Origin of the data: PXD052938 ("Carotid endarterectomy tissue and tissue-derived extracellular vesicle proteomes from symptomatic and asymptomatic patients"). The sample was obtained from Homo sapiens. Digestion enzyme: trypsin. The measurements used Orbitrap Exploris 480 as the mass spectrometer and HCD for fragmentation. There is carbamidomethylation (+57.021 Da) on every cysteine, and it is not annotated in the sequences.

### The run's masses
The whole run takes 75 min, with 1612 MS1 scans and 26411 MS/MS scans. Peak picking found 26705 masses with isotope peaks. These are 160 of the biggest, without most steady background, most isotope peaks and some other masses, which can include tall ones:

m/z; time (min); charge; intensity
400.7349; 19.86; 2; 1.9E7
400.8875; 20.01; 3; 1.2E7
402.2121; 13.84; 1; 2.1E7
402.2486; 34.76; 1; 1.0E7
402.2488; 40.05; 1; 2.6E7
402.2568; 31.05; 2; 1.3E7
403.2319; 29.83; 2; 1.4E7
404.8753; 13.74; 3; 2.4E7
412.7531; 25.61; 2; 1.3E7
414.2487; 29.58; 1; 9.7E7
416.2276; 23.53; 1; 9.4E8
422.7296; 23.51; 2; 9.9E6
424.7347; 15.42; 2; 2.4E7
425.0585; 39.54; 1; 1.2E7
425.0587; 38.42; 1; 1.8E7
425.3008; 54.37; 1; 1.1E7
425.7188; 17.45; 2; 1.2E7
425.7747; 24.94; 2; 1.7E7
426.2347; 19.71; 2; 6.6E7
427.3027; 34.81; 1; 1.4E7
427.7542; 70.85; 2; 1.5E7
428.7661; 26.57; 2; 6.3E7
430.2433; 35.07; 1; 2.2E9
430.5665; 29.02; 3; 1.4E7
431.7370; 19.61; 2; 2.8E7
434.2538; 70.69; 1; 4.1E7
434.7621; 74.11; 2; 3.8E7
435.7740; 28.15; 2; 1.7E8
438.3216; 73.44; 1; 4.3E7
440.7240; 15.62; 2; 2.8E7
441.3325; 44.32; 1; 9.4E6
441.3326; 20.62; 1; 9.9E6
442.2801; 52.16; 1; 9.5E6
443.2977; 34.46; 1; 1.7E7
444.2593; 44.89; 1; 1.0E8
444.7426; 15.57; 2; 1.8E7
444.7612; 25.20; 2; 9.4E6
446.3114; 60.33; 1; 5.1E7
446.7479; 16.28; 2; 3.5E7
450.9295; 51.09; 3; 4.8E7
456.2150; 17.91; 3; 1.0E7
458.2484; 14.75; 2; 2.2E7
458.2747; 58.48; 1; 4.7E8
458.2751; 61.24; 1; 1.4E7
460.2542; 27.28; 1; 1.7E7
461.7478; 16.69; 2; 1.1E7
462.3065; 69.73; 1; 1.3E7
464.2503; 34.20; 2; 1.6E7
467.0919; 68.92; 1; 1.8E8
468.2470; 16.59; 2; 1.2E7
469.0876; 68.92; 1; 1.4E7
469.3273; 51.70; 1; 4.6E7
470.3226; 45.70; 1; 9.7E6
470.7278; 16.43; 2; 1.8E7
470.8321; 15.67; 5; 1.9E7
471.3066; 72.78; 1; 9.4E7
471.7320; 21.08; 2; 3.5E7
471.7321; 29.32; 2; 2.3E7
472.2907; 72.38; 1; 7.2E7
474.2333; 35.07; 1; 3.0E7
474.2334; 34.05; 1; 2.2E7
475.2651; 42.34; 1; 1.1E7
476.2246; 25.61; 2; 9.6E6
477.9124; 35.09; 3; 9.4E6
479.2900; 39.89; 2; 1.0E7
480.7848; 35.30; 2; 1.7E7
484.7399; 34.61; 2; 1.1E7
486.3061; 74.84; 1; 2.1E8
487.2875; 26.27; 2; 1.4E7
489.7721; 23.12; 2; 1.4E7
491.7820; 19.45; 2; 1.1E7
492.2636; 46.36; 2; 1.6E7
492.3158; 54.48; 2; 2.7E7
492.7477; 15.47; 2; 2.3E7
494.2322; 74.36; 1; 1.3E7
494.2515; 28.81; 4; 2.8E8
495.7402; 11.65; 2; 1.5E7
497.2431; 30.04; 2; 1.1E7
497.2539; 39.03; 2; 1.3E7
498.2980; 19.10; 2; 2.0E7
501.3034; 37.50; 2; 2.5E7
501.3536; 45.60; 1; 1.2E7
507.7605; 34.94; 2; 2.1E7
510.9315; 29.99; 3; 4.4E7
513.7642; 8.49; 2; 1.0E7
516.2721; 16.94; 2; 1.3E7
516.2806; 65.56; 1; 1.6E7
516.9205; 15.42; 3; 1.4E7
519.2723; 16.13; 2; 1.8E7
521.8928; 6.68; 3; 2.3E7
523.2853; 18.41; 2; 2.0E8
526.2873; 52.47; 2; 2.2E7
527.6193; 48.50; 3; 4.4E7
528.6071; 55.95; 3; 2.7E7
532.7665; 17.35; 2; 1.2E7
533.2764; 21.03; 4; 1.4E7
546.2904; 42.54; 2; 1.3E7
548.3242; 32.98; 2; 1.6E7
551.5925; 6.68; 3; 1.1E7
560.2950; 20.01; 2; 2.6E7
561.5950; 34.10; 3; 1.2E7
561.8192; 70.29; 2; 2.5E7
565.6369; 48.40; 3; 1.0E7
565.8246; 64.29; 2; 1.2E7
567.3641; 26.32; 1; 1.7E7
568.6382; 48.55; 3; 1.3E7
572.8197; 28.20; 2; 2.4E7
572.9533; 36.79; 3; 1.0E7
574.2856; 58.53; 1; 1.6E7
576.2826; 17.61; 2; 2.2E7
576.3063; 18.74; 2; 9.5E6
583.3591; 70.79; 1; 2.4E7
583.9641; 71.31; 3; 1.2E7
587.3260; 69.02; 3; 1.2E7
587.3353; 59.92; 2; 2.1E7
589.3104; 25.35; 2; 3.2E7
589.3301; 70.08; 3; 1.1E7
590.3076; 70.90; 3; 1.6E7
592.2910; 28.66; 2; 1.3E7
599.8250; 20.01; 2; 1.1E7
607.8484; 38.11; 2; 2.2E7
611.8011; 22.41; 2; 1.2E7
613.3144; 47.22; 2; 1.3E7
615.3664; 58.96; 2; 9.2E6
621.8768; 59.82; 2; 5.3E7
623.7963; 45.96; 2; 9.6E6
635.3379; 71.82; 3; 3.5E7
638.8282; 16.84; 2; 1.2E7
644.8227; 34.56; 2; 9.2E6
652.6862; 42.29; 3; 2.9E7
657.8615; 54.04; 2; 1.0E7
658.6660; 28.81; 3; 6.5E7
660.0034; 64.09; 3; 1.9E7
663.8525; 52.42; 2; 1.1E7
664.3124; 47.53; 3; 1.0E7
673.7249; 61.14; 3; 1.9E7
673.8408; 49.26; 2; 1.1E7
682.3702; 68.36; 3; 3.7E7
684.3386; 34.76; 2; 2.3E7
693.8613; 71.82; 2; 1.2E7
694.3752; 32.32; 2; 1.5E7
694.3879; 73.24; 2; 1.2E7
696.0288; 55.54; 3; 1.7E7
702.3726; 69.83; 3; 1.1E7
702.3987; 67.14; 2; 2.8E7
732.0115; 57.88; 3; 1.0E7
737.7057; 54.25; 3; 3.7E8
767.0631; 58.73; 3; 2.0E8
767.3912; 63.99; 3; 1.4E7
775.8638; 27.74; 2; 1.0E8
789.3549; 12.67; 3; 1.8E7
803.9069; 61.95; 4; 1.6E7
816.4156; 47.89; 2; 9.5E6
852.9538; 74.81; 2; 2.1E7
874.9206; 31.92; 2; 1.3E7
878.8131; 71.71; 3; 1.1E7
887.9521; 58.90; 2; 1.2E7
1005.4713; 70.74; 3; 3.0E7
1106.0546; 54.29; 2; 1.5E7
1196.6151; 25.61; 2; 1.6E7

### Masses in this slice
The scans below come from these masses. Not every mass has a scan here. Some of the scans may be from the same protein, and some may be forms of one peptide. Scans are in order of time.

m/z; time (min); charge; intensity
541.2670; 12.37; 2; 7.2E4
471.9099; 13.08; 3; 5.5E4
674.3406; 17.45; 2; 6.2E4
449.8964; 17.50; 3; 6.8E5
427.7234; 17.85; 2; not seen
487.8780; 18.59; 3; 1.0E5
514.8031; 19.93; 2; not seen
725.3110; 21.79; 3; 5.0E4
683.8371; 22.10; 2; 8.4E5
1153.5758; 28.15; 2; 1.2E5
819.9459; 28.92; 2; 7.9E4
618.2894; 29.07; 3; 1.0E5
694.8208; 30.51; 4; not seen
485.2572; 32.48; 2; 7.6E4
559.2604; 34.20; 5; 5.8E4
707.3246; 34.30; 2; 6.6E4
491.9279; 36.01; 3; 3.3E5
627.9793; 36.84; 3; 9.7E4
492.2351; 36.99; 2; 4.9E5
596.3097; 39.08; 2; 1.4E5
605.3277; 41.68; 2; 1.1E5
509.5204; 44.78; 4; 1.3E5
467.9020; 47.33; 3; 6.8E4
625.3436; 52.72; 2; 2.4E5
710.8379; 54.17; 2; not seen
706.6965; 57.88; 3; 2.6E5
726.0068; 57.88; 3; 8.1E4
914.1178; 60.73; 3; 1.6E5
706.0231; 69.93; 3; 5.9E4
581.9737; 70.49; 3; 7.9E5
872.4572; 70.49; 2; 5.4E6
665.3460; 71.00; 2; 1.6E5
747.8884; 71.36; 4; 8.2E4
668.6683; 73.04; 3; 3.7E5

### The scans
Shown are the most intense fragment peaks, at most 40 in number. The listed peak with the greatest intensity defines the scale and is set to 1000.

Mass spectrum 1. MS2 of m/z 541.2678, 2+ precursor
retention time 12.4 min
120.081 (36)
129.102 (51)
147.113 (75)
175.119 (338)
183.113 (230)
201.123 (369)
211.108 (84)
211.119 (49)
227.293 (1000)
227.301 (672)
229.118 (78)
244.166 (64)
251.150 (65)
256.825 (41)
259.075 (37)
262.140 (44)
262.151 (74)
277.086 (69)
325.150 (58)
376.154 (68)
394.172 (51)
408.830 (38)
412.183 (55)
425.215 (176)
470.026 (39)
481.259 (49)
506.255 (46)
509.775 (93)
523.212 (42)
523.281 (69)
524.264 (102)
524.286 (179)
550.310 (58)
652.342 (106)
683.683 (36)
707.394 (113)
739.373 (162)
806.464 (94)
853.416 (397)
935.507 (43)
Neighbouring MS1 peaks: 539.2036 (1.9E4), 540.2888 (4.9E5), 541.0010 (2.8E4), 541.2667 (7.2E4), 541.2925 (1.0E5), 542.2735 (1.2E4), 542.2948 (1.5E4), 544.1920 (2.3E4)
Peptide matches:
#1 EVNSQVYSR, probability 0.99
Labelled peaks: y1 +R (175.119) | y2 +S (262.151) | y3 +Y (425.215) | y4 +V (524.286) | y5 +Q (652.342) | y6 +S (739.373) | y7 +N (853.416) | b2 +EV (229.118) | b2-H2O (211.108) | b3-H2O (325.150) | b4-H2O (412.183) | a2 (201.123)

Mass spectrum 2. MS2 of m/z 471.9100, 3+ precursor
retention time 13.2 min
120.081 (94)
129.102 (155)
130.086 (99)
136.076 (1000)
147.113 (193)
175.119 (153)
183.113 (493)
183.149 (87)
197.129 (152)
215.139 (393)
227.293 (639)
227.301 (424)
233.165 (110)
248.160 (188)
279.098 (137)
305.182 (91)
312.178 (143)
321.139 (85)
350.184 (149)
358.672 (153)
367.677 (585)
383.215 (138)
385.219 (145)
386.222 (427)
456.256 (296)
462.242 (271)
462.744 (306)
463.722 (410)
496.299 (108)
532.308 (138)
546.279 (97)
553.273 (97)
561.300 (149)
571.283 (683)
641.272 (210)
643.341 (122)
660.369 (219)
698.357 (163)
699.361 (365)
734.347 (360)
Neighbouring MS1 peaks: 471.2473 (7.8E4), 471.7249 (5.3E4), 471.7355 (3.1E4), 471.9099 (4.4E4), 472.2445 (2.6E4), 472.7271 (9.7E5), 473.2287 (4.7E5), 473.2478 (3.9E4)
Peptide matches:
#1 VHGAM[+15.9949]ELQVQTGK, probability 0.90
Labelled peaks: y1 +K (147.113) | y3 +TG (305.182) | y5 +VQ (532.308) | y6 +Q (660.369) | b6 (641.272) | b6^2 (321.139) | y1-H2O (129.102) | y1-NH3 (130.086) | y6-NH3 (643.341)

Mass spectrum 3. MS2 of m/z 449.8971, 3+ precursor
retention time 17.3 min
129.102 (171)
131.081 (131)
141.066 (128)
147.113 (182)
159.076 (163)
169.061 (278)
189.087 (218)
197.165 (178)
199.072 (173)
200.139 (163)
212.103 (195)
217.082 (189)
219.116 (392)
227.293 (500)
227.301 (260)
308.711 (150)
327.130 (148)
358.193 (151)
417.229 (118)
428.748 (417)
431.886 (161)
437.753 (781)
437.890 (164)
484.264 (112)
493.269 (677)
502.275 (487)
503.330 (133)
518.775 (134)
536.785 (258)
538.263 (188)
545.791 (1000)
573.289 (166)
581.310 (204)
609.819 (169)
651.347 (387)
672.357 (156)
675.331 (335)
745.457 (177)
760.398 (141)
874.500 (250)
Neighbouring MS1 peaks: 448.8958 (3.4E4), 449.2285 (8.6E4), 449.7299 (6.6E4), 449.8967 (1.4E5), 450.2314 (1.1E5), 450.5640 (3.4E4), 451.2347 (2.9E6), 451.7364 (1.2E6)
Peptide matches:
#1 EGASEEEIRLSK, probability 0.99
Labelled peaks: y1 +K (147.113) | y4 +RLS (503.330) | y5^2 +I (308.711) | y6 +E (745.457) | y7 +E (874.500) | y7^2 (437.753) | y8^2 +E (502.275) | y9^2 +S (545.791) | y10^2 +A (581.310) | y11^2 +G (609.819) | y1-H2O (129.102) | y7-H2O^2 (428.748) | y8-H2O^2 (493.269) | y9-H2O^2 (536.785) | b2-H2O (169.061) | b4-H2O (327.130) | a2 (159.076) | SE-CO internal (189.087) | SE-H2O internal (199.072) | SE internal (217.082)

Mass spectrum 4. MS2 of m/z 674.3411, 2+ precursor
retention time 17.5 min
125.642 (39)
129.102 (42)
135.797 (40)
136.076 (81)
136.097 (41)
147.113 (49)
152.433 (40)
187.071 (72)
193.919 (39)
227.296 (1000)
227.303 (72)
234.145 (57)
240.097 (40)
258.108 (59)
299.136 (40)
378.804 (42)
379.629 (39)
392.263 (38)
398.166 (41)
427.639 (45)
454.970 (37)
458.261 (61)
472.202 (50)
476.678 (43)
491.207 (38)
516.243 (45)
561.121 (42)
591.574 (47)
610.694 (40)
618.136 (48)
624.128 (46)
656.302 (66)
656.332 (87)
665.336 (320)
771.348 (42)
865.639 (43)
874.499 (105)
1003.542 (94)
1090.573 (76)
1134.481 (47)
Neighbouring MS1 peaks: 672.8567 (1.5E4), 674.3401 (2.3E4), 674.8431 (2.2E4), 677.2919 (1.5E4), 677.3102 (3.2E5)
Peptide matches:
#1 EGASEEEIRLSK, probability 0.99
Labelled peaks: y1 +K (147.113) | y2 +S (234.145) | y7 (874.499) | y8 +E (1003.542) | y9 +S (1090.573) | b2 +EG (187.071) | b3 +A (258.108) | y1-H2O (129.102) | b3-H2O (240.097) | p-H2O^2 (665.336)

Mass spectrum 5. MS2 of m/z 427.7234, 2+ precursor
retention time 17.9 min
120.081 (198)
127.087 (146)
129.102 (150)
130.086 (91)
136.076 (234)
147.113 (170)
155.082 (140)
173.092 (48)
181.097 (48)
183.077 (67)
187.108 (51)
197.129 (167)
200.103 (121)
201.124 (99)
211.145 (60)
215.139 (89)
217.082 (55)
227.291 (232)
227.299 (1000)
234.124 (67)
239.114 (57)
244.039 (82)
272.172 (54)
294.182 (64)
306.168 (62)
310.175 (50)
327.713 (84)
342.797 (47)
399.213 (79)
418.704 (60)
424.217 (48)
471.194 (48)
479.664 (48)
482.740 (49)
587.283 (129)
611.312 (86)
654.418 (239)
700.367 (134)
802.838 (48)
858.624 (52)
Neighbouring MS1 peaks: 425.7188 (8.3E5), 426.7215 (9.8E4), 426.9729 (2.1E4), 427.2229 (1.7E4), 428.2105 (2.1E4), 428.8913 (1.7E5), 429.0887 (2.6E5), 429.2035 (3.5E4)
Peptide matches:
#1 GPIYNYK, probability 0.99
Labelled peaks: y1 +K (147.113) | y2 +Y (310.175) | y3 +N (424.217) | y4 +Y (587.283) | y5 +I (700.367) | y6^2 +P (399.213) | b2 +GP (155.082) | y1-H2O (129.102) | y1-NH3 (130.086) | a2 (127.087) | immonium Y (136.076)

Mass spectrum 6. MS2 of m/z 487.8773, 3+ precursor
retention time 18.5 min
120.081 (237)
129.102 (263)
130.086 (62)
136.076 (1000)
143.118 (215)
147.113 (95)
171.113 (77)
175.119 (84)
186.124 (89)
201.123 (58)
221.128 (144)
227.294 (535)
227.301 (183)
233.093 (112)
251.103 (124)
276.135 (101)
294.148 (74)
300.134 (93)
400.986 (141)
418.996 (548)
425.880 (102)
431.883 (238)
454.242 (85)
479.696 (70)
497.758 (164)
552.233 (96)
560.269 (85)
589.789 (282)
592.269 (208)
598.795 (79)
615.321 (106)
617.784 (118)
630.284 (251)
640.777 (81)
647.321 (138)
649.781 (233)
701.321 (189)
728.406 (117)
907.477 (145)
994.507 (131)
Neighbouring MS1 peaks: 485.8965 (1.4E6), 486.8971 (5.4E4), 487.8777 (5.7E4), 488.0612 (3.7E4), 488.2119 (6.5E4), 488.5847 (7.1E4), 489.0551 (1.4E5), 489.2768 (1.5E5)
Peptide matches:
#1 YDGKW[+31.9898]EVEEM[+15.9949]K, probability 0.70
Labelled peaks: y1 +K (147.113) | y2 +M[+15.9949] (294.148) | y4 +EE (552.233) | y9^2 (592.269) | y10^2 +D (649.781) | y1-H2O (129.102) | y1-NH3 (130.086) | y9-CH4SO^2 (560.269) | y10-CH4SO^2 (617.784) | y10-H2O^2 (640.777) | a2 (251.103) | immonium Y (136.076)

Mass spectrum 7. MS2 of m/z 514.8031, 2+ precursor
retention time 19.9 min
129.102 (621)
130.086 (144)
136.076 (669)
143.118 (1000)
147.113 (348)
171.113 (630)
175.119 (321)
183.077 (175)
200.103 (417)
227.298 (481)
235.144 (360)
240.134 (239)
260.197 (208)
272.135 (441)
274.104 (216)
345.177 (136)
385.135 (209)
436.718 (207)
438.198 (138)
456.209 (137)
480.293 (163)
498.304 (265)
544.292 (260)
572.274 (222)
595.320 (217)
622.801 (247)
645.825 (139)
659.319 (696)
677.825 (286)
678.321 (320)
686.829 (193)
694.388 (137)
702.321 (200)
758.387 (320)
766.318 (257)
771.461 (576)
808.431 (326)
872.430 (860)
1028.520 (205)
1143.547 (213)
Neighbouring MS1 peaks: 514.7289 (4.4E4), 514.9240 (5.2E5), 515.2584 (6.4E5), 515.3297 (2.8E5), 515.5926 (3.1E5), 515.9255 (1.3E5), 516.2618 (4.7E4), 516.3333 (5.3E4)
Peptide matches:
#1 KEPVSDILK, probability 0.90
Labelled peaks: y1 +K (147.113) | y2 +L (260.197) | y7 (771.461) | y1-H2O (129.102) | y1-NH3 (130.086) | b2-H2O (240.134)

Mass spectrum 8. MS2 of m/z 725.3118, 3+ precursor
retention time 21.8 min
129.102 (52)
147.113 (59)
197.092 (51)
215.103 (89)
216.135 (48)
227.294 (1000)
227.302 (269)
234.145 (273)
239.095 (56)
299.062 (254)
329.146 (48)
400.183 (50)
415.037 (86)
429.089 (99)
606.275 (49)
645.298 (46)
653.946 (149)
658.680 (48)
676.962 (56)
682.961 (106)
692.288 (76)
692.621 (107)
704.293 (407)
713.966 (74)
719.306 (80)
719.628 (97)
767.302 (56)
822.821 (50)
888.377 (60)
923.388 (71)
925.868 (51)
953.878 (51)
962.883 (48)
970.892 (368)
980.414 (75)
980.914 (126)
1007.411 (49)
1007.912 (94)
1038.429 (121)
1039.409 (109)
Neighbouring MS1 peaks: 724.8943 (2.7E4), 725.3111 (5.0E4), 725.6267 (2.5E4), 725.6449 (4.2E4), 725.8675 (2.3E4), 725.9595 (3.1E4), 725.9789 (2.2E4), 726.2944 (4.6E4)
Peptide matches:
#1 VDNALQSGNSQESVTEQDSK plus a potassium ion in place of a proton (+37.956 Da), site not determined, probability 0.40
Labelled peaks: y1 +K (147.113) | y2 +S (234.145) | y5 +EQD (606.275) | y14^2 (767.302) | y17^2 +ALQ (923.388) | y18^2 +N (980.414) | y18^3 (653.946) | y19^3 +D (692.288) | b2 +VD (215.103) | b3 +N (329.146) | b4 +A (400.183) | y1-H2O (129.102) | y2-H2O (216.135) | y15-NH3^2 (822.821) | b2-H2O (197.092) | p-H2O^3 (719.306) | y19^3 iso1 (692.621) | y18^2 iso1 (980.914)

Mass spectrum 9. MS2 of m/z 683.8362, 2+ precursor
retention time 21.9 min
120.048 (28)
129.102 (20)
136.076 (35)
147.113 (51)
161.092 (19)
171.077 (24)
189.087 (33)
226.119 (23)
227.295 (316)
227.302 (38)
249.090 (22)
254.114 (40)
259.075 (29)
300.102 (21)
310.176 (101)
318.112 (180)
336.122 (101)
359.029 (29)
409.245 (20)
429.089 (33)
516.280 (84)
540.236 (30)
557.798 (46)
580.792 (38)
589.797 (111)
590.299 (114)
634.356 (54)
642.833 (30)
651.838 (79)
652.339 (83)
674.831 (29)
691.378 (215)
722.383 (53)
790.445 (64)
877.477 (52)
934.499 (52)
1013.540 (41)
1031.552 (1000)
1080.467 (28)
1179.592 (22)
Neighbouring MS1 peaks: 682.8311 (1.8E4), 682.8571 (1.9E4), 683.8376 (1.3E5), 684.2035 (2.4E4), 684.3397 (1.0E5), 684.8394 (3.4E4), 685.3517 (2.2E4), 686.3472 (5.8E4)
Peptide matches:
#1 STM[+15.9949]PGSVGPQVYK, probability 0.99
Labelled peaks: y1 +K (147.113) | y2 +Y (310.176) | y3 +V (409.245) | y5 +PQ (634.356) | y6 +G (691.378) | y7 +V (790.445) | y8 +S (877.477) | y9 +G (934.499) | y10 +P (1031.552) | y10^2 (516.280) | y11^2 +M[+15.9949] (589.797) | b2 +ST (189.087) | b3 +M[+15.9949] (336.122) | y1-H2O (129.102) | y10-H2O (1013.540) | y11-CH4SO^2 (557.798) | y11-H2O^2 (580.792) | b2-H2O (171.077) | b3-H2O (318.112) | a2 (161.092) | p-CH4SO^2 (651.838) | p-H2O^2 (674.831) | PQ internal (226.119) | TM[+15.9949] internal (249.090) | immonium Y (136.076) | y11^2 iso1 (590.299) | p-CH4SO^2 iso1 (652.339)

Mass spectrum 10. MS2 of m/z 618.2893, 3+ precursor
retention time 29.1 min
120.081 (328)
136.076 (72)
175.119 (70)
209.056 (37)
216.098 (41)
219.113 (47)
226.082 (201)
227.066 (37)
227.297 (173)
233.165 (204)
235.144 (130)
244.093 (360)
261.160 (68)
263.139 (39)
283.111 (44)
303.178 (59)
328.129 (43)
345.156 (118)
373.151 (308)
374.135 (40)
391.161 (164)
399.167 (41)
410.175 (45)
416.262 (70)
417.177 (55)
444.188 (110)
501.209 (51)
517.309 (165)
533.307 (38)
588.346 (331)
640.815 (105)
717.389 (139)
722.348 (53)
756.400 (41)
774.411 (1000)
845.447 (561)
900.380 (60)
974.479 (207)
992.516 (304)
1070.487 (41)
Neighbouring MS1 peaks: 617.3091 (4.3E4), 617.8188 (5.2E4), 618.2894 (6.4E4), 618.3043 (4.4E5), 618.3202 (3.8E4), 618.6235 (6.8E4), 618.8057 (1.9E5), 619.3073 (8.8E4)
Peptide matches:
#1 YVM[+15.9949]YPIAVSGDHENNK, probability 0.90
Labelled peaks: y8 (900.380) | y10 +AV (1070.487) | y12^2 +PI (640.815) | y13^2 +Y (722.348) | b2 +YV (263.139) | b3 +M[+15.9949] (410.175) | a2 (235.144) | immonium Y (136.076)
Likely interfering peptide: ENFAGEATLQR (2+), giving y1 (175.119) | b2 (244.093) | y2 (303.178) | b3 (391.161) | y3 (416.262) | y4 (517.309) | y5 (588.346) | y6 (717.389) | y7 (774.411) | y8 (845.447) | y9 (992.516)

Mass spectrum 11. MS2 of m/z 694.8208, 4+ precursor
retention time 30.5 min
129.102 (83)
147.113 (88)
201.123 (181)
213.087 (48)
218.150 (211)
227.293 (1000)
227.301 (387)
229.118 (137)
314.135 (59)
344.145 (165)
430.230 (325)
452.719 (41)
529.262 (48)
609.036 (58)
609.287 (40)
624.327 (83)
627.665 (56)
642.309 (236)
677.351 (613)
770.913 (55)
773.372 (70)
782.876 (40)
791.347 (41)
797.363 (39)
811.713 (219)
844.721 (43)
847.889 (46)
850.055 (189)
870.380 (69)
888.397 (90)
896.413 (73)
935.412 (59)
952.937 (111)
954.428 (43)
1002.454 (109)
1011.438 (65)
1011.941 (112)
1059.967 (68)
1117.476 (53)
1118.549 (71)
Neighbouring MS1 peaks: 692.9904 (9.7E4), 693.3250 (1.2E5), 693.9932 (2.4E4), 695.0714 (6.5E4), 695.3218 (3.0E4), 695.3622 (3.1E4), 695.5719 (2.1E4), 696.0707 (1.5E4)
Peptide matches:
#1 IDDPTDSKP[+15.9949]EDWDKPEHIPDPDAK, probability 0.25
#2 IDDP[+15.9949]TDSKPEDWDKPEHIPDPDAK, probability 0.10
#3 IDDPTDSKPEDW[+15.9949]DKPEHIPDPDAK, probability 0.05
The fragments leave the site open.
Labelled peaks (best match): y1 +K (147.113) | y2 +A (218.150) | y4 +PD (430.230) | y6 +PD (642.309) | y10 (1118.549) | y15^2 (896.413) | y16^2 +P[+15.9949] (952.937) | y21^3 (811.713) | y21^4 (609.036) | y22^3 +D (850.055) | y23^3 +D (888.397) | b2 +ID (229.118) | b3 +D (344.145) | b17^2 (1011.438) | y1-H2O (129.102) | a2 (201.123) | DP internal (213.087) | DPT internal (314.135) | PTDSK internal (529.262) | y21^4 iso1 (609.287) | b17^2 iso1 (1011.941)

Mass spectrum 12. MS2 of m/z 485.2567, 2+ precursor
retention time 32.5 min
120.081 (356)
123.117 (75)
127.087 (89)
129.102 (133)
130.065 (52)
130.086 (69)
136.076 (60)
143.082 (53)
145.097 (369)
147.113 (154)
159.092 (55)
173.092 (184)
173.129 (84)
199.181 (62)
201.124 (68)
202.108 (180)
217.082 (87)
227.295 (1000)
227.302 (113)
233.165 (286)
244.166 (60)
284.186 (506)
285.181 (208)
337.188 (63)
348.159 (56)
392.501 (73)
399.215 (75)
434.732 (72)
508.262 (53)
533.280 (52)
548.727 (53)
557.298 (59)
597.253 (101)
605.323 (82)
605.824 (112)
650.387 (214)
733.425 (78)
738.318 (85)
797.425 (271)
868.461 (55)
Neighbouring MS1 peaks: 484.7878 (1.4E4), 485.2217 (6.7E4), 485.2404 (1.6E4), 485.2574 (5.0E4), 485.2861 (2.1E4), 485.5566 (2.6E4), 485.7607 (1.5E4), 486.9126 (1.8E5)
Peptide matches:
#1 TAM[+15.9949]SLLW[+3.9949]K, probability 0.90
Labelled peaks: y1 +K (147.113) | y2 +W[+3.9949] (337.188) | y5 +SLL (650.387) | y6 +M[+15.9949] (797.425) | y6^2 (399.215) | y7 +A (868.461) | y7^2 (434.732) | b2 +TA (173.092) | y1-H2O (129.102) | y1-NH3 (130.086) | y6-CH4SO (733.425) | a2 (145.097) | M[+15.9949]SL internal (348.159) | immonium W (159.092)

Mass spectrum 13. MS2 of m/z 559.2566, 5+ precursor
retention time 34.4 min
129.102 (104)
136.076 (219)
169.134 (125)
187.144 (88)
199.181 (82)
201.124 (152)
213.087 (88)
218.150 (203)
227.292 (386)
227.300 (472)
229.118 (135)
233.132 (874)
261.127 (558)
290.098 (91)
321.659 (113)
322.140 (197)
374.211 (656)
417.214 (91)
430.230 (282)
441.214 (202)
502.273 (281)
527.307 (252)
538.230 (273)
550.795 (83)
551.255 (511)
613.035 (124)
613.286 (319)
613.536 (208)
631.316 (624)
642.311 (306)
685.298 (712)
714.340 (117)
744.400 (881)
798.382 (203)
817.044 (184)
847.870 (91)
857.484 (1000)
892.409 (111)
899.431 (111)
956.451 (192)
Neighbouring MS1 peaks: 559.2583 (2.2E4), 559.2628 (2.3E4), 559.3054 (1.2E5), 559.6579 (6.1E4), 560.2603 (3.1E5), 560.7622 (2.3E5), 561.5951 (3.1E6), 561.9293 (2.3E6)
Peptide matches:
#1 IDDPTDSKPEDW[+31.9898]DKPEHIPDPDAK, probability 0.30
Labelled peaks: y2 +AK (218.150) | y4 +PD (430.230) | y6 +PD (642.311) | y6^2 (321.659) | y21^3 (817.044) | b2 +ID (229.118) | y1-H2O (129.102) | a2 (201.124)

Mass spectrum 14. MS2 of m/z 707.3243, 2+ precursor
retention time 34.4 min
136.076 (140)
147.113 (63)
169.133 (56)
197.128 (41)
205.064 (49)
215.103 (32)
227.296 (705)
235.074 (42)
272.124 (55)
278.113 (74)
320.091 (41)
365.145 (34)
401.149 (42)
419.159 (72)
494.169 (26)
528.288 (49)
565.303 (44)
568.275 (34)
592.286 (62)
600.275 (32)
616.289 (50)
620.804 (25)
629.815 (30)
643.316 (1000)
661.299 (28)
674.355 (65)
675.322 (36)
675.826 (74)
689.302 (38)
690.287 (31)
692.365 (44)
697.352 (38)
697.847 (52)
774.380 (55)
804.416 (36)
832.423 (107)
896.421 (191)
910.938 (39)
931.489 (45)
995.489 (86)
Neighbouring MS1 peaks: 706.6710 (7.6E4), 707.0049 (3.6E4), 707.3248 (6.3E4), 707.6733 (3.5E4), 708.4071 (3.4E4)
Peptide matches:
#1 VDGM[+15.9949]VGMLM[+31.9898]DGLK, probability 0.20
#2 VDGM[+15.9949]VGM[+31.9898]LMDGLK, probability 0.20
The fragments leave the site open.
Labelled peaks (best match): y1 +K (147.113) | y8 (896.421) | y9 +V (995.489) | y11^2 +GM[+15.9949] (600.275) | b2 +VD (215.103) | b3 +G (272.124) | b4 +M[+15.9949] (419.159) | y11-CH4SO^2 (568.275) | b4-H2O (401.149) | p-CH4SO^2 (675.322)

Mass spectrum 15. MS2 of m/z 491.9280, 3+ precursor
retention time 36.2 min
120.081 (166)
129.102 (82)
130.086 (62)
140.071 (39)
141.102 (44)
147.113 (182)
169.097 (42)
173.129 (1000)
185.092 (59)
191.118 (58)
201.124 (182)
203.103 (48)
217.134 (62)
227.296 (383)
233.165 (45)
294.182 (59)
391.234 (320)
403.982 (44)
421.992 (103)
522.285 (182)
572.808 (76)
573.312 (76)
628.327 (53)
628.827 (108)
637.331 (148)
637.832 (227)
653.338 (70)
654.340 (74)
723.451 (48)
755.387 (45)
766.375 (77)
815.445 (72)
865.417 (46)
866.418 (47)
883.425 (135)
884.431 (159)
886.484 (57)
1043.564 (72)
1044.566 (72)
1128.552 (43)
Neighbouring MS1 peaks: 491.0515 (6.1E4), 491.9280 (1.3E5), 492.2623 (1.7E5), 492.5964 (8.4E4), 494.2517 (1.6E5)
Peptide matches:
#1 SIETPNVRADPFK, probability 0.99
Labelled peaks: y1 +K (147.113) | y2 +F (294.182) | y3 +P (391.234) | y9 (1043.564) | y9^2 (522.285) | y10^2 +T (572.808) | y11^2 +E (637.331) | b2 +SI (201.124) | y1-H2O (129.102) | y1-NH3 (130.086) | y7-NH3 (815.445) | y11-H2O^2 (628.327) | a2 (173.129) | PNVRAD internal (653.338) | immonium F (120.081) | y10^2 iso1 (573.312) | y11^2 iso1 (637.832) | y9 iso1 (1044.566)

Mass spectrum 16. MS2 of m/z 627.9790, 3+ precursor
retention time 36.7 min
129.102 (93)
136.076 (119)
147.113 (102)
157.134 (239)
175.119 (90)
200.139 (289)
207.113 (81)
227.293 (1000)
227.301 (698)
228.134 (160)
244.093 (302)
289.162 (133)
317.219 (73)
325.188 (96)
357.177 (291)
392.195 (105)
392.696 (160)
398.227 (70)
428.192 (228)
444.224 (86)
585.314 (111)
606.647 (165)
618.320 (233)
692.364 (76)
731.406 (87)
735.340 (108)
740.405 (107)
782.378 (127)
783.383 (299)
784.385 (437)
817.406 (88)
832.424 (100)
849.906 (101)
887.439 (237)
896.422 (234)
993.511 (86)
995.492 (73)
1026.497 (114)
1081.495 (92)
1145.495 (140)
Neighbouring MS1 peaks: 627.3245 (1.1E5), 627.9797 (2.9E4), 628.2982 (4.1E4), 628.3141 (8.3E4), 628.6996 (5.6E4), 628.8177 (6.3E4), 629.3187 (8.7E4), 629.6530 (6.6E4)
Peptide matches:
#1 ALQRVDGM[+15.9949]VGMLM[+31.9898]DGLK, probability 0.20
#2 ALQRVDGM[+15.9949]VGM[+31.9898]LMDGLK, probability 0.15
The fragments leave the site open.
Labelled peaks (best match): y1 +K (147.113) | y3 +GL (317.219) | y8 (896.422) | y9 +V (995.492) | b7 (740.405) | b8 +M[+15.9949] (887.439) | b8^2 (444.224) | y1-H2O (129.102) | b10-NH3 (1026.497) | a2 (157.134) | p-CH4SO^3 (606.647)

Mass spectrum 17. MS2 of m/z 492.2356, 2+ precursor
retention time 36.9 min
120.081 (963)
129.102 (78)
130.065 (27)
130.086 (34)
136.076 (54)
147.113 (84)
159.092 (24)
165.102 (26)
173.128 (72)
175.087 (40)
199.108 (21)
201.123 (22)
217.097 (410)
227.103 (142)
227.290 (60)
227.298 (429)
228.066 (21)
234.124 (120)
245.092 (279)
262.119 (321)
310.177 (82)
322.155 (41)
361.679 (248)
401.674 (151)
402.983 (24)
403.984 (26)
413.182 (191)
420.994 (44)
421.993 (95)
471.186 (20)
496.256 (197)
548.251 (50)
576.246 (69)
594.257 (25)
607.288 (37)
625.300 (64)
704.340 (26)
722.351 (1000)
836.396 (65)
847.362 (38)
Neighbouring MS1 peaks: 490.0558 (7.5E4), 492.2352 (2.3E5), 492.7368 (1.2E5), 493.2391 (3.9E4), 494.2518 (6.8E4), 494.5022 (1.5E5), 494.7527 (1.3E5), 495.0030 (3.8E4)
Peptide matches:
#1 FNPEWYK, probability 0.99
Labelled peaks: y1 +K (147.113) | y2 +Y (310.177) | y3 +W (496.256) | y4 +E (625.300) | y5 +P (722.351) | y5^2 (361.679) | y6 +N (836.396) | b2 +FN (262.119) | y1-H2O (129.102) | y1-NH3 (130.086) | y4-H2O (607.288) | y5-H2O (704.340) | b2-NH3 (245.092) | b4-NH3 (471.186) | a2 (234.124) | PE-CO internal (199.108) | PE internal (227.103) | PEW internal (413.182) | PEWY internal (576.246) | immonium F (120.081) | immonium Y (136.076) | immonium W (159.092)

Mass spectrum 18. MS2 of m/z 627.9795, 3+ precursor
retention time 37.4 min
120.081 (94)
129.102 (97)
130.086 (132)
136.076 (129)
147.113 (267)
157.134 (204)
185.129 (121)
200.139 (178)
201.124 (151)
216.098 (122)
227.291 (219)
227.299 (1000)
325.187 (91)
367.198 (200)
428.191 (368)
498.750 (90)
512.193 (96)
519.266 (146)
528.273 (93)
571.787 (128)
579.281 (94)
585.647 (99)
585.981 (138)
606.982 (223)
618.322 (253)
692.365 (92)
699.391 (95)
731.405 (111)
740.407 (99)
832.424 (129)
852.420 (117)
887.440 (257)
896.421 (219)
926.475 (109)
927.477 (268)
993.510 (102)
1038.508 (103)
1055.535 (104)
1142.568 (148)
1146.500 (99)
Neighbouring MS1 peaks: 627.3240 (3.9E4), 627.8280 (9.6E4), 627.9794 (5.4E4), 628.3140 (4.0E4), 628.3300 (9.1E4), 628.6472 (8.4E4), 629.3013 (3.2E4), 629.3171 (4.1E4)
Peptide matches:
#1 ALQRVDGM[+15.9949]VGMLM[+31.9898]DGLK, probability 0.20
#2 ALQRVDGM[+15.9949]VGM[+31.9898]LMDGLK, probability 0.15
The fragments leave the site open.
Labelled peaks (best match): y1 +K (147.113) | y8 (896.421) | b2 +AL (185.129) | b7 (740.407) | b8 +M[+15.9949] (887.440) | y1-H2O (129.102) | y1-NH3 (130.086) | b11-NH3^2 (579.281) | a2 (157.134)

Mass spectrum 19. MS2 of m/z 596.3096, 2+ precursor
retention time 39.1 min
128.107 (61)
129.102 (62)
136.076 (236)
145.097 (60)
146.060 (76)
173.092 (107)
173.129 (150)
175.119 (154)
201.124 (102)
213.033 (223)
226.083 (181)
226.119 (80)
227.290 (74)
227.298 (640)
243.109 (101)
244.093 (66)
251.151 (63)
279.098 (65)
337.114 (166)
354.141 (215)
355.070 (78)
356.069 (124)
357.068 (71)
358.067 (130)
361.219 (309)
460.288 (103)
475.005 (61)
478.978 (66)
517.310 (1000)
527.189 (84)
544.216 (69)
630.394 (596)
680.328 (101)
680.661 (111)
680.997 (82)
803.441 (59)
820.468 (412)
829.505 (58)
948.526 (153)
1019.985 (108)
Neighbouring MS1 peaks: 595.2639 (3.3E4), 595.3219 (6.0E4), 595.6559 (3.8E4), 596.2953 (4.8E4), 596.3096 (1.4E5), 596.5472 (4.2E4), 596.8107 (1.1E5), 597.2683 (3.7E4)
Peptide matches:
#1 ENQW[+3.9949]LGVSVR, probability 0.90
Labelled peaks: y1 +R (175.119) | y3 +SV (361.219) | y4 +V (460.288) | y5 +G (517.310) | y6 +L (630.394) | y7 +W[+3.9949] (820.468) | y8 +Q (948.526) | b2 +EN (244.093) | y7-NH3 (803.441) | b2-H2O (226.083) | b3-H2O (354.141) | b4-H2O (544.216) | NQ internal (243.109)

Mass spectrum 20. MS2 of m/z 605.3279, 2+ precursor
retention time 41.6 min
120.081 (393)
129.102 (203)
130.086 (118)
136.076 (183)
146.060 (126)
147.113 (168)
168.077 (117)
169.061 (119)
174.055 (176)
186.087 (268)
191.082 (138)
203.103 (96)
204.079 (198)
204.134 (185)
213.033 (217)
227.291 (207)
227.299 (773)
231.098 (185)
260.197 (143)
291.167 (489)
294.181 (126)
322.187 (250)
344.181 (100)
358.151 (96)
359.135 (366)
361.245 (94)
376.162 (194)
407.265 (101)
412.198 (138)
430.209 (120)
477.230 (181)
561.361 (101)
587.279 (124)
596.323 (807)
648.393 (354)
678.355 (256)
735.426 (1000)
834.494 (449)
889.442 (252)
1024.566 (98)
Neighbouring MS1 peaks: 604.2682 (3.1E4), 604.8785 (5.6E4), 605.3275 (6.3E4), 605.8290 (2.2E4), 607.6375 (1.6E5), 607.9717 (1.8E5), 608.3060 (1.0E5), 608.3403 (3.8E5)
Peptide matches:
#1 QGW[+3.9949]VSSSLTLK, probability 0.90
Labelled peaks: y1 +K (147.113) | y2 +L (260.197) | y3 +T (361.245) | y5 +SL (561.361) | y6 +S (648.393) | y7 +S (735.426) | y8 +V (834.494) | y9 +W[+3.9949] (1024.566) | b2 +QG (186.087) | b3 +W[+3.9949] (376.162) | y1-H2O (129.102) | y1-NH3 (130.086) | b2-H2O (168.077) | b2-NH3 (169.061) | b3-H2O (358.151) | b3-NH3 (359.135) | p-H2O^2 (596.323)

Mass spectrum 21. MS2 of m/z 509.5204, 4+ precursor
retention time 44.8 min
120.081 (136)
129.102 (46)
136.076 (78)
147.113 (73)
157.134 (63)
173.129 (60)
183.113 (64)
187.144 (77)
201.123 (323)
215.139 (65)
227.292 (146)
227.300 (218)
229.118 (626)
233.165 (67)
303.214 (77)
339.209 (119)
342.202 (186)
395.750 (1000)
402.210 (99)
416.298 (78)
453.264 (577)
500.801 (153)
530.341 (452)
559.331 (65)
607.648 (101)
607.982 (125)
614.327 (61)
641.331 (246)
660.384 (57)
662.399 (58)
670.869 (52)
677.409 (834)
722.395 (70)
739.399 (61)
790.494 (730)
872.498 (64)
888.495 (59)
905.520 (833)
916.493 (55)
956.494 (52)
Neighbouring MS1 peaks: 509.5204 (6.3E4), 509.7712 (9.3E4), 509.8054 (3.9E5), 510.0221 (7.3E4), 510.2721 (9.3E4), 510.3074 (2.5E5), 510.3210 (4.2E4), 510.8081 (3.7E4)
Peptide matches:
#1 ITDVEHITGLSFYQQRK, probability 0.90
Labelled peaks: y1 +K (147.113) | y2 +R (303.214) | y4 +QQ (559.331) | y5 +Y (722.395) | y7 +SF (956.494) | y10^2 +TGL (614.327) | y11^2 +I (670.869) | y12^2 +H (739.399) | y15^3 +DVE (607.648) | y16^3 +T (641.331) | b2 +IT (215.139) | y1-H2O (129.102) | a2 (187.144) | immonium F (120.081) | immonium Y (136.076) | y15^3 iso1 (607.982)

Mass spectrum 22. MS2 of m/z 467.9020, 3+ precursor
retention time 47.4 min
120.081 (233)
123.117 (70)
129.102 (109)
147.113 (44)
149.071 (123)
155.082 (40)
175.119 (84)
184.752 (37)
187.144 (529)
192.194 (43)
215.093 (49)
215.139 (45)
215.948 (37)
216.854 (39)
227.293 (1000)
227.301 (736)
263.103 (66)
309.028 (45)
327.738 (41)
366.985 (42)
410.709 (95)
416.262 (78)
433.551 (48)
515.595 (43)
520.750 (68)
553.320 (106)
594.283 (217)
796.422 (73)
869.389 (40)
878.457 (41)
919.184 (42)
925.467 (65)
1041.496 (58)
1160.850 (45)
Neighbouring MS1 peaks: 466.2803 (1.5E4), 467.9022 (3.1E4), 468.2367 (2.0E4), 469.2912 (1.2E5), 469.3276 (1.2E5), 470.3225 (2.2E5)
Peptide matches:
#1 TLFDEGWHQIR, probability 0.99
Labelled peaks: y1 +R (175.119) | y3 +QI (416.262) | y4 +H (553.320) | y6 +GW (796.422) | y7 +E (925.467) | y8^2 +D (520.750) | y9^2 +F (594.283) | b2 +TL (215.139) | a2 (187.144) | immonium F (120.081)

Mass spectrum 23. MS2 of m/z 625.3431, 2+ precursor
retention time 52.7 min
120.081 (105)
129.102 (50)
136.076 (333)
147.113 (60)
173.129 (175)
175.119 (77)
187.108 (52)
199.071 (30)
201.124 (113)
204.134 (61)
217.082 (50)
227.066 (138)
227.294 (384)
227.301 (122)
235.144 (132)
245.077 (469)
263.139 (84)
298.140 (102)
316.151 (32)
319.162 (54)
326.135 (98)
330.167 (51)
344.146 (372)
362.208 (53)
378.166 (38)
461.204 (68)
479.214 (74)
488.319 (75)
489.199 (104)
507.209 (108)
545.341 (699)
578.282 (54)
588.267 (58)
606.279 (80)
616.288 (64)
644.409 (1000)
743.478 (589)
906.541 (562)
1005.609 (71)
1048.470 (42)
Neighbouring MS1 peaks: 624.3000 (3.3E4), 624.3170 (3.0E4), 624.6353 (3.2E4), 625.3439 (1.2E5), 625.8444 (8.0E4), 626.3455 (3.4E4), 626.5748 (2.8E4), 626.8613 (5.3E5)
Peptide matches:
#1 EDVYVVGTVLR, probability 0.99
Labelled peaks: y1 +R (175.119) | y4 +TVL (488.319) | y5 +G (545.341) | y6 +V (644.409) | y7 +V (743.478) | y8 +Y (906.541) | y9 +V (1005.609) | b2 +ED (245.077) | b3 +V (344.146) | b4 +Y (507.209) | b5 +V (606.279) | b2-H2O (227.066) | b3-H2O (326.135) | b4-H2O (489.199) | b5-H2O (588.267) | a2 (217.082) | a3 (316.151) | a4 (479.214) | a5 (578.282) | TV-CO internal (173.129) | TV internal (201.124) | VY-CO internal (235.144) | VY internal (263.139) | VYV internal (362.208) | DVY internal (378.166) | immonium Y (136.076)

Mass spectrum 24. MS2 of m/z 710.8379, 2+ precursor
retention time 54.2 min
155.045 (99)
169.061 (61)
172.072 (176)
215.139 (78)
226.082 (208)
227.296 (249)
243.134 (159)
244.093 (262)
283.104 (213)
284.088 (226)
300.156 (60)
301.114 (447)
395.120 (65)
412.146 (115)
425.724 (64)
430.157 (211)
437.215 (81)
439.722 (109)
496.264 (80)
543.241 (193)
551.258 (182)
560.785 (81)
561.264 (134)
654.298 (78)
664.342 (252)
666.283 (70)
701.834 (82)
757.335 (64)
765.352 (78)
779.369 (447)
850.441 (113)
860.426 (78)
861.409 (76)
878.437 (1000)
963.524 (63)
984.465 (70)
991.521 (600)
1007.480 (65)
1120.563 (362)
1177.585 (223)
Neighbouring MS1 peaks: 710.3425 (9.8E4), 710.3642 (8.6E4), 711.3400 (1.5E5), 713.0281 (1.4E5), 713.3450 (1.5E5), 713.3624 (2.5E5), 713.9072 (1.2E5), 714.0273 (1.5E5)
Peptide matches: no peptide assigned

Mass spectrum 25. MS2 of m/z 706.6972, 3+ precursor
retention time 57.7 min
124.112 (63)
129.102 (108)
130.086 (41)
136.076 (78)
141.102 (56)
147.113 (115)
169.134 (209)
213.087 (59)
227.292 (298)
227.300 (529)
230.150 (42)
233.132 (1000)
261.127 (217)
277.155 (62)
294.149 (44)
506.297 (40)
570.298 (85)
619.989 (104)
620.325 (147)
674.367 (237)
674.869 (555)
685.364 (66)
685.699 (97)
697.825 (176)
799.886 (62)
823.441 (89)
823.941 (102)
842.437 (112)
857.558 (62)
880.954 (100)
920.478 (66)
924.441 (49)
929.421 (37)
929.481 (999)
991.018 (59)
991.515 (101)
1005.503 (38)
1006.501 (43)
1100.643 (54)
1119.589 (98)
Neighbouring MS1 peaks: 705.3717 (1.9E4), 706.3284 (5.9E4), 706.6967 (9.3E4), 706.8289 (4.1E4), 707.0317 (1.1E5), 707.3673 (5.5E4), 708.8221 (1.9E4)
Peptide matches:
#1 M[+15.9949]LPDSTEIDQDTINRIIK, probability 0.90
Labelled peaks: y1 +K (147.113) | y7 (857.558) | y9 +QD (1100.643) | y14^2 (823.441) | y15^2 +D (880.954) | y16^2 +P (929.481) | y16^3 (619.989) | b2 +M[+15.9949]L (261.127) | y1-H2O (129.102) | y1-NH3 (130.086) | y16-H2O^2 (920.478) | a2 (233.132) | p-CH4SO^3 (685.364) | PD internal (213.087) | y16^3 iso1 (620.325) | p-CH4SO^3 iso1 (685.699) | y14^2 iso1 (823.941)

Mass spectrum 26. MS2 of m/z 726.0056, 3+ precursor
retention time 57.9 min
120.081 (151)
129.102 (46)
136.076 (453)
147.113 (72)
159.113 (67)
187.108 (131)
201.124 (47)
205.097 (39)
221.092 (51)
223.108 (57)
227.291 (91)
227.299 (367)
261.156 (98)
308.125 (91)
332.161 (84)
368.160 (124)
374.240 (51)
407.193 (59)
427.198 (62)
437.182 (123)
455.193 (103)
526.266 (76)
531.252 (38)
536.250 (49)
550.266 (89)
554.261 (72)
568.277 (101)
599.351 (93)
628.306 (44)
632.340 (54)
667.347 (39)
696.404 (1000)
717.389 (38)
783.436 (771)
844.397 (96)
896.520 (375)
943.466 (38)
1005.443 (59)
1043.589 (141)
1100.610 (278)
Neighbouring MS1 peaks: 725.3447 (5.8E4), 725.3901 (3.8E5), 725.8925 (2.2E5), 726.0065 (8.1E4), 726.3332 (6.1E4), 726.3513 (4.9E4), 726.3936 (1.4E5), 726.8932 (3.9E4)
Peptide matches:
#1 YGGLHFSDQVEVFS[-18.0106]PPGSDR, probability 0.35
Labelled peaks: y5 (531.252) | y6 +P (628.306) | y8 +FS[-18.0106] (844.397) | y9 +V (943.466) | b2 +YG (221.092) | b9 (1005.443) | immonium F (120.081) | immonium Y (136.076)

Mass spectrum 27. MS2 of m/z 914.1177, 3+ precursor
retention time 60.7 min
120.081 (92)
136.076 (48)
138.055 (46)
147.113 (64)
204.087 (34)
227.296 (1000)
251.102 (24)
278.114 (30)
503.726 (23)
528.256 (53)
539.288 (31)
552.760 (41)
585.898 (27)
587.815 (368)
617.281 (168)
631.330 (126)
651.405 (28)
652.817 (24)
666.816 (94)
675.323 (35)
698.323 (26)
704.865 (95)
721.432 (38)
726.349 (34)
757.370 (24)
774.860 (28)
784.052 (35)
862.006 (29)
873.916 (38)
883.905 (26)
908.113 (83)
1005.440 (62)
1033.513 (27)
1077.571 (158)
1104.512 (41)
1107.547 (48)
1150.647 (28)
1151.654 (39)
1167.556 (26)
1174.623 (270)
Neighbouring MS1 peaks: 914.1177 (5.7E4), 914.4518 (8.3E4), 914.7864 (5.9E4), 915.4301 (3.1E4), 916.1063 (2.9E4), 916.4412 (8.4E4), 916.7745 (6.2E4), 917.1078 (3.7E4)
Peptide matches:
#1 YGGLHFSDQVEVFSPPGSDRASFIK, probability 0.99
Labelled peaks: y1 +K (147.113) | y6 (721.432) | y10 (1077.571) | y10^2 (539.288) | y11 +P (1174.623) | y11^2 (587.815) | y12^2 +S (631.330) | y13^2 +F (704.865) | y19^2 (1033.513) | b3 +YGG (278.114) | b5 +LH (528.256) | b6 +F (675.323) | b9 +SDQ (1005.440) | b10 +V (1104.512) | b10^2 (552.760) | b11^2 +E (617.281) | b12^2 +V (666.816) | b14-H2O^2 (774.860) | p-H2O^3 (908.113) | immonium F (120.081) | immonium Y (136.076)

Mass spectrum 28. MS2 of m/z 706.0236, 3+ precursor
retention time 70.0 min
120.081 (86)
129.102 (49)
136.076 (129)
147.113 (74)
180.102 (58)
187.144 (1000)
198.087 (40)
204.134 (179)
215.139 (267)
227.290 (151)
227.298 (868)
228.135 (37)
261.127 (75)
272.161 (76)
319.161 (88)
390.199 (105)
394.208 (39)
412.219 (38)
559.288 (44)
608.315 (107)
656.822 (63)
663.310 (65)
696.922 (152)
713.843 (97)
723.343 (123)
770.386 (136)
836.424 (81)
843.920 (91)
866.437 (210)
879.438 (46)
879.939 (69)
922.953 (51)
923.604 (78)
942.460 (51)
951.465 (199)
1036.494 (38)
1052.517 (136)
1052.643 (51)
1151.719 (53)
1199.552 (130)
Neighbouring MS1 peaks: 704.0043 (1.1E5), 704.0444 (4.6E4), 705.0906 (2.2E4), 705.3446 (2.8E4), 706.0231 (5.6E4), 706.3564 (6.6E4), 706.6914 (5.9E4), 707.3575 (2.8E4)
Peptide matches:
#1 TLGSAFLNIM[+15.9949]WPHEIAN[+0.9840]GK, probability 0.99
Labelled peaks: y1 +K (147.113) | y2 +G (204.134) | y3 +N[+0.9840] (319.161) | y4 +A (390.199) | y8 (866.437) | y9 +W (1052.517) | y10 +M[+15.9949] (1199.552) | y11^2 +I (656.822) | y12^2 +N (713.843) | y13^2 +L (770.386) | y14^2 +F (843.920) | y15^2 +A (879.438) | y16^2 +S (922.953) | y17^2 +G (951.465) | b2 +TL (215.139) | b3 +G (272.161) | y1-H2O (129.102) | y17-H2O^2 (942.460) | b5-H2O (412.219) | b6-H2O (559.288) | a2 (187.144) | LN internal (228.135) | IM[+15.9949] internal (261.127) | PHEIAN[+0.9840] internal (663.310) | immonium F (120.081) | y15^2 iso1 (879.939)

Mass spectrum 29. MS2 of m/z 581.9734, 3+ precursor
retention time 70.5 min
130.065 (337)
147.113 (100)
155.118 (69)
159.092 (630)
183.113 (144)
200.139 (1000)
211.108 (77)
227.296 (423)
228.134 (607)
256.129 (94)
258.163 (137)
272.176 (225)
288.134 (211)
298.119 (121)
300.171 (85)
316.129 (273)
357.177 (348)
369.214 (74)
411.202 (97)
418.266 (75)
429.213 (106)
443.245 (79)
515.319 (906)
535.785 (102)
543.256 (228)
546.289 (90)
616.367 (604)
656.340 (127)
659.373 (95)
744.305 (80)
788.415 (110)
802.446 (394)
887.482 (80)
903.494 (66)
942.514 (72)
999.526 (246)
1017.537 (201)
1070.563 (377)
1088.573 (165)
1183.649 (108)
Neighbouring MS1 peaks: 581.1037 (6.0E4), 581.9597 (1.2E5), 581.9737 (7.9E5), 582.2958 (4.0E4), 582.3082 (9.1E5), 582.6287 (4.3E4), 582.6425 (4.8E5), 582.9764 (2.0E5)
Peptide matches:
#1 NLEWIAGGTWTPSALK, probability 0.99
Labelled peaks: y1 +K (147.113) | y4 +SAL (418.266) | y5 +P (515.319) | y5^2 (258.163) | y6 +T (616.367) | y7 +W (802.446) | y8 +T (903.494) | y10 +GG (1017.537) | y11 +A (1088.573) | b2 +NL (228.134) | b3 +E (357.177) | b4 +W (543.256) | b5 +I (656.340) | y6-NH3^2 (300.171) | y8-H2O^2 (443.245) | y9-H2O (942.514) | y10-H2O (999.526) | y11-H2O (1070.563) | y11-H2O^2 (535.785) | y12-H2O (1183.649) | b2-NH3 (211.108) | a2 (200.139) | PSA internal (256.129) | TW internal (288.134) | EW-H2O internal (298.119) | EW internal (316.129) | PSAL internal (369.214) | LEW-H2O internal (411.202) | LEW internal (429.213) | immonium W (159.092)
Likely interfering peptide: EEVGEEAIVELVENGK (3+), giving y5 (546.289) | y6 (659.373) | b7 (744.305) | y7 (788.415) | y8 (887.482)

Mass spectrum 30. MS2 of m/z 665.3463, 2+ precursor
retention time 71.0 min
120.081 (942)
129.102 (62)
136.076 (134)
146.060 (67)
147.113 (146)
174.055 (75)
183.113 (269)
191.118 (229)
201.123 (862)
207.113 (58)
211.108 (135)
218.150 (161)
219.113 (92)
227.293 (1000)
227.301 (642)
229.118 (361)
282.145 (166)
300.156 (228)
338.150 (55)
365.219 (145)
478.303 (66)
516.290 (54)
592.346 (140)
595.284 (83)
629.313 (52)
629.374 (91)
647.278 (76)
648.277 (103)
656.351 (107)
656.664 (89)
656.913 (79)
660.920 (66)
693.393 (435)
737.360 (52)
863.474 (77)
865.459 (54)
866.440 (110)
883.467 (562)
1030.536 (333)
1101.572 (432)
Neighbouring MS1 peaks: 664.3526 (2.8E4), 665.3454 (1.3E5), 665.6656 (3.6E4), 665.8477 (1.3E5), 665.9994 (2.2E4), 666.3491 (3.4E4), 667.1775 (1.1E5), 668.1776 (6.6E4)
Peptide matches:
#1 EVAFW[+3.9949]TNLFAK, probability 0.90
Labelled peaks: y1 +K (147.113) | y2 +A (218.150) | y3 +F (365.219) | y4 +L (478.303) | y5 +N (592.346) | y6 +T (693.393) | y7 +W[+3.9949] (883.467) | y8 +F (1030.536) | y9 +A (1101.572) | b2 +EV (229.118) | b3 +A (300.156) | y1-H2O (129.102) | y7-H2O (865.459) | y7-NH3 (866.440) | b2-H2O (211.108) | b3-H2O (282.145) | a2 (201.123) | AF-CO internal (191.118) | AF internal (219.113) | FW[+3.9949] internal (338.150) | immonium F (120.081)

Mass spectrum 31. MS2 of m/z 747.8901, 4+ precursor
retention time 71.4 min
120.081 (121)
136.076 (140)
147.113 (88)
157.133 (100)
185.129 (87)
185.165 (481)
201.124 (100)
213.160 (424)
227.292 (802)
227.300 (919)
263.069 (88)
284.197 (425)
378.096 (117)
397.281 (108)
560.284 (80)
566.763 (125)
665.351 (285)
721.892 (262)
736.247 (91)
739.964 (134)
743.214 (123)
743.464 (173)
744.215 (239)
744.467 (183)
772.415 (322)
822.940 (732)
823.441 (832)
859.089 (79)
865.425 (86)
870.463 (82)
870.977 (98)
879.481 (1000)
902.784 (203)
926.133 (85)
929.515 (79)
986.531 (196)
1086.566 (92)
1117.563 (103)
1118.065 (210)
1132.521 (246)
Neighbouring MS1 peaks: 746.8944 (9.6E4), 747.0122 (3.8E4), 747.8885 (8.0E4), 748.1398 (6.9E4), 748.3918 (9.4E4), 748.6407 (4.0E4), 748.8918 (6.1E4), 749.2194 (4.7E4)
Peptide matches:
#1 VLALGSDVDM[+15.9949]DVLTTLSLGDRAAVFHEK, probability 0.99
Labelled peaks: y1 +K (147.113) | y4 +FHE (560.284) | y12^2 (665.351) | y13^2 +L (721.892) | y14^2 +T (772.415) | y15^2 +T (822.940) | y16^2 +L (879.481) | y18^2 +DV (986.531) | y20^2 +DM[+15.9949] (1117.563) | y26^3 (926.133) | b2 +VL (213.160) | b3 +A (284.197) | b4 +L (397.281) | b9 (870.463) | b11 +M[+15.9949]D (1132.521) | a2 (185.165) | LA-CO internal (157.133) | LA internal (185.129) | LS internal (201.124) | DM[+15.9949] internal (263.069) | DM[+15.9949]D internal (378.096) | immonium F (120.081) | y15^2 iso1 (823.441) | y20^2 iso1 (1118.065)

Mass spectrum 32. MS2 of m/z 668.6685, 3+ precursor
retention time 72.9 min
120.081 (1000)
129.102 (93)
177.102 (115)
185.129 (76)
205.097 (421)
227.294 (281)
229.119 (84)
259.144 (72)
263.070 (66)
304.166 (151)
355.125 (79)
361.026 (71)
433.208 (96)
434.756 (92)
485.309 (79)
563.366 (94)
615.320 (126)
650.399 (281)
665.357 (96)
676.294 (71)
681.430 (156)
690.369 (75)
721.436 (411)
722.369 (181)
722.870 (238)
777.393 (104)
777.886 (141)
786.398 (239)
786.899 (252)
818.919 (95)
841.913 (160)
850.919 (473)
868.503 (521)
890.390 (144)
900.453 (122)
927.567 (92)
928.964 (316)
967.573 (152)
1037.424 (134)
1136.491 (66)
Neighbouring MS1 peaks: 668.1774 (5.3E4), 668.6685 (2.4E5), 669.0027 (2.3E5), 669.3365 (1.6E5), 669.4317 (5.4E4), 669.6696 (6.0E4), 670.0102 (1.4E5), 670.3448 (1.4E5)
Peptide matches:
#1 FGVEQDVDM[+15.9949]VFASFIRK, probability 0.99
Labelled peaks: y4 (563.366) | y5 +S (650.399) | y6 +A (721.436) | y7 +F (868.503) | y7^2 (434.756) | y8 +V (967.573) | y10^2 +DM[+15.9949] (615.320) | y12^2 +DV (722.369) | y13^2 +Q (786.398) | y14^2 +E (850.919) | y15^2 +V (900.453) | y16^2 +G (928.964) | b2 +FG (205.097) | b3 +V (304.166) | b4 +E (433.208) | b6 +QD (676.294) | b8 +VD (890.390) | b9 +M[+15.9949] (1037.424) | b10 +V (1136.491) | y1-H2O (129.102) | y12-CH4SO^2 (690.369) | y13-H2O^2 (777.393) | y13-NH3^2 (777.886) | y14-CH4SO^2 (818.919) | y14-H2O^2 (841.913) | a2 (177.102) | VE internal (229.119) | DM[+15.9949] internal (263.070) | immonium F (120.081) | y12^2 iso1 (722.870) | y13^2 iso1 (786.899)

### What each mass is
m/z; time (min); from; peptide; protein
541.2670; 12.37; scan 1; EVNSQVYSR; ATP9A
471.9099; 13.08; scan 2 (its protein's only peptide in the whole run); VHGAM[+15.9949]ELQVQTGK; VSIR (rests on one peptide)
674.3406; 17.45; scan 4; EGASEEEIRLSK; CES1
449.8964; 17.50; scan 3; EGASEEEIRLSK; CES1
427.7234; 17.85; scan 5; GPIYNYK; C4BPA
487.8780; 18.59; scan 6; YDGKW[+31.9898]EVEEM[+15.9949]K (uncertain); CANX, if the peptide is right
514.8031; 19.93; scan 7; KEPVSDILK; ENPP1
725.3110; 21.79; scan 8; VDNALQSGNSQESVTEQDSK with a potassium ion in place of a proton (+37.956 Da) (unlocalised) (only a guess); Immunoglobulin kappa light chain (P0DOX7) (or a close relative), if the peptide is right
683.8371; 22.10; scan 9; STM[+15.9949]PGSVGPQVYK; SGCD
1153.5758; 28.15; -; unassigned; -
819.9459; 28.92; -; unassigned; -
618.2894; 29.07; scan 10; YVM[+15.9949]YPIAVSGDHENNK; ADAM17
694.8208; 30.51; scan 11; IDDPTDSKP[+15.9949]EDWDKPEHIPDPDAK (only a guess); CALR, if the peptide is right
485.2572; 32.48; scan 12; TAM[+15.9949]SLLW[+3.9949]K; CES1
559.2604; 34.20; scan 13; IDDPTDSKPEDW[+31.9898]DKPEHIPDPDAK (only a guess); CALR, if the peptide is right
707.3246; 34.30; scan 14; VDGM[+15.9949]VGMLM[+31.9898]DGLK (only a guess); ENPP1, if the peptide is right
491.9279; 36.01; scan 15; SIETPNVRADPFK; SGCD
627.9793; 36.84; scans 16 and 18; ALQRVDGM[+15.9949]VGMLM[+31.9898]DGLK (only a guess); ENPP1, if the peptide is right
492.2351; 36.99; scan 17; FNPEWYK; ENPP1
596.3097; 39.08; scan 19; ENQW[+3.9949]LGVSVR; ITGA7
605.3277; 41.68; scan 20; QGW[+3.9949]VSSSLTLK; BCAM
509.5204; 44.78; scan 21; ITDVEHITGLSFYQQRK; ENPP1
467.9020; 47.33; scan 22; TLFDEGWHQIR; COL21A1
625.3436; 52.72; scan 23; EDVYVVGTVLR; C4BPA
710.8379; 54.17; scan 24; unassigned; -
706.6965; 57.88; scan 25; M[+15.9949]LPDSTEIDQDTINRIIK; COL6A2
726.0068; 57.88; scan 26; YGGLHFSDQVEVFS[-18.0106]PPGSDR (only a guess); COL6A2, if the peptide is right
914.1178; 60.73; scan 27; YGGLHFSDQVEVFSPPGSDRASFIK; COL6A2
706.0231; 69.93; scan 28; TLGSAFLNIM[+15.9949]WPHEIAN[+0.9840]GK; ITGA7
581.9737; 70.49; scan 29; NLEWIAGGTWTPSALK; COL6A2
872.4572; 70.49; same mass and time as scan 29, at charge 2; NLEWIAGGTWTPSALK; COL6A2
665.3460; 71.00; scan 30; EVAFW[+3.9949]TNLFAK; CES1
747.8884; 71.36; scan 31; VLALGSDVDM[+15.9949]DVLTTLSLGDRAAVFHEK; COL6A2
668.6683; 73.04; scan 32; FGVEQDVDM[+15.9949]VFASFIRK; PKM

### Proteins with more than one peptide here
- Scans 3, 4, 12 and 30: 3 peptides of Liver carboxylesterase 1 (CES1, P23141). These scans cover residues 377-384, 483-494 and 543-553 of its 567 residues.
- Scans 5 and 23: 2 peptides of C4b-binding protein alpha chain (C4BPA, P04003). These scans cover residues 254-260 and 319-329 of its 597 residues.
- Scans 7, 17 and 21: 3 peptides of Ectonucleotide pyrophosphatase/phosphodiesterase family member 1 (ENPP1, P22413). These scans cover residues 296-302 and 889-913 of its 925 residues. Scans 14, 16 and 18 may belong here too.
- Scans 9 and 15: 2 peptides of Delta-sarcoglycan (SGCD, Q92629). These scans cover residues 11-23 and 176-188 of its 289 residues.
- Scans 19 and 28: 2 peptides of Integrin alpha-7 (ITGA7, Q13683). These scans cover residues 120-129 and 899-917 of its 1181 residues.
- Scans 25, 27, 29 and 31: 4 peptides of Collagen alpha-2(VI) chain (COL6A2, P12110). These scans cover residues 96-120, 219-236, 693-708 and 973-1000 of its 1019 residues. Scan 26 may belong here too.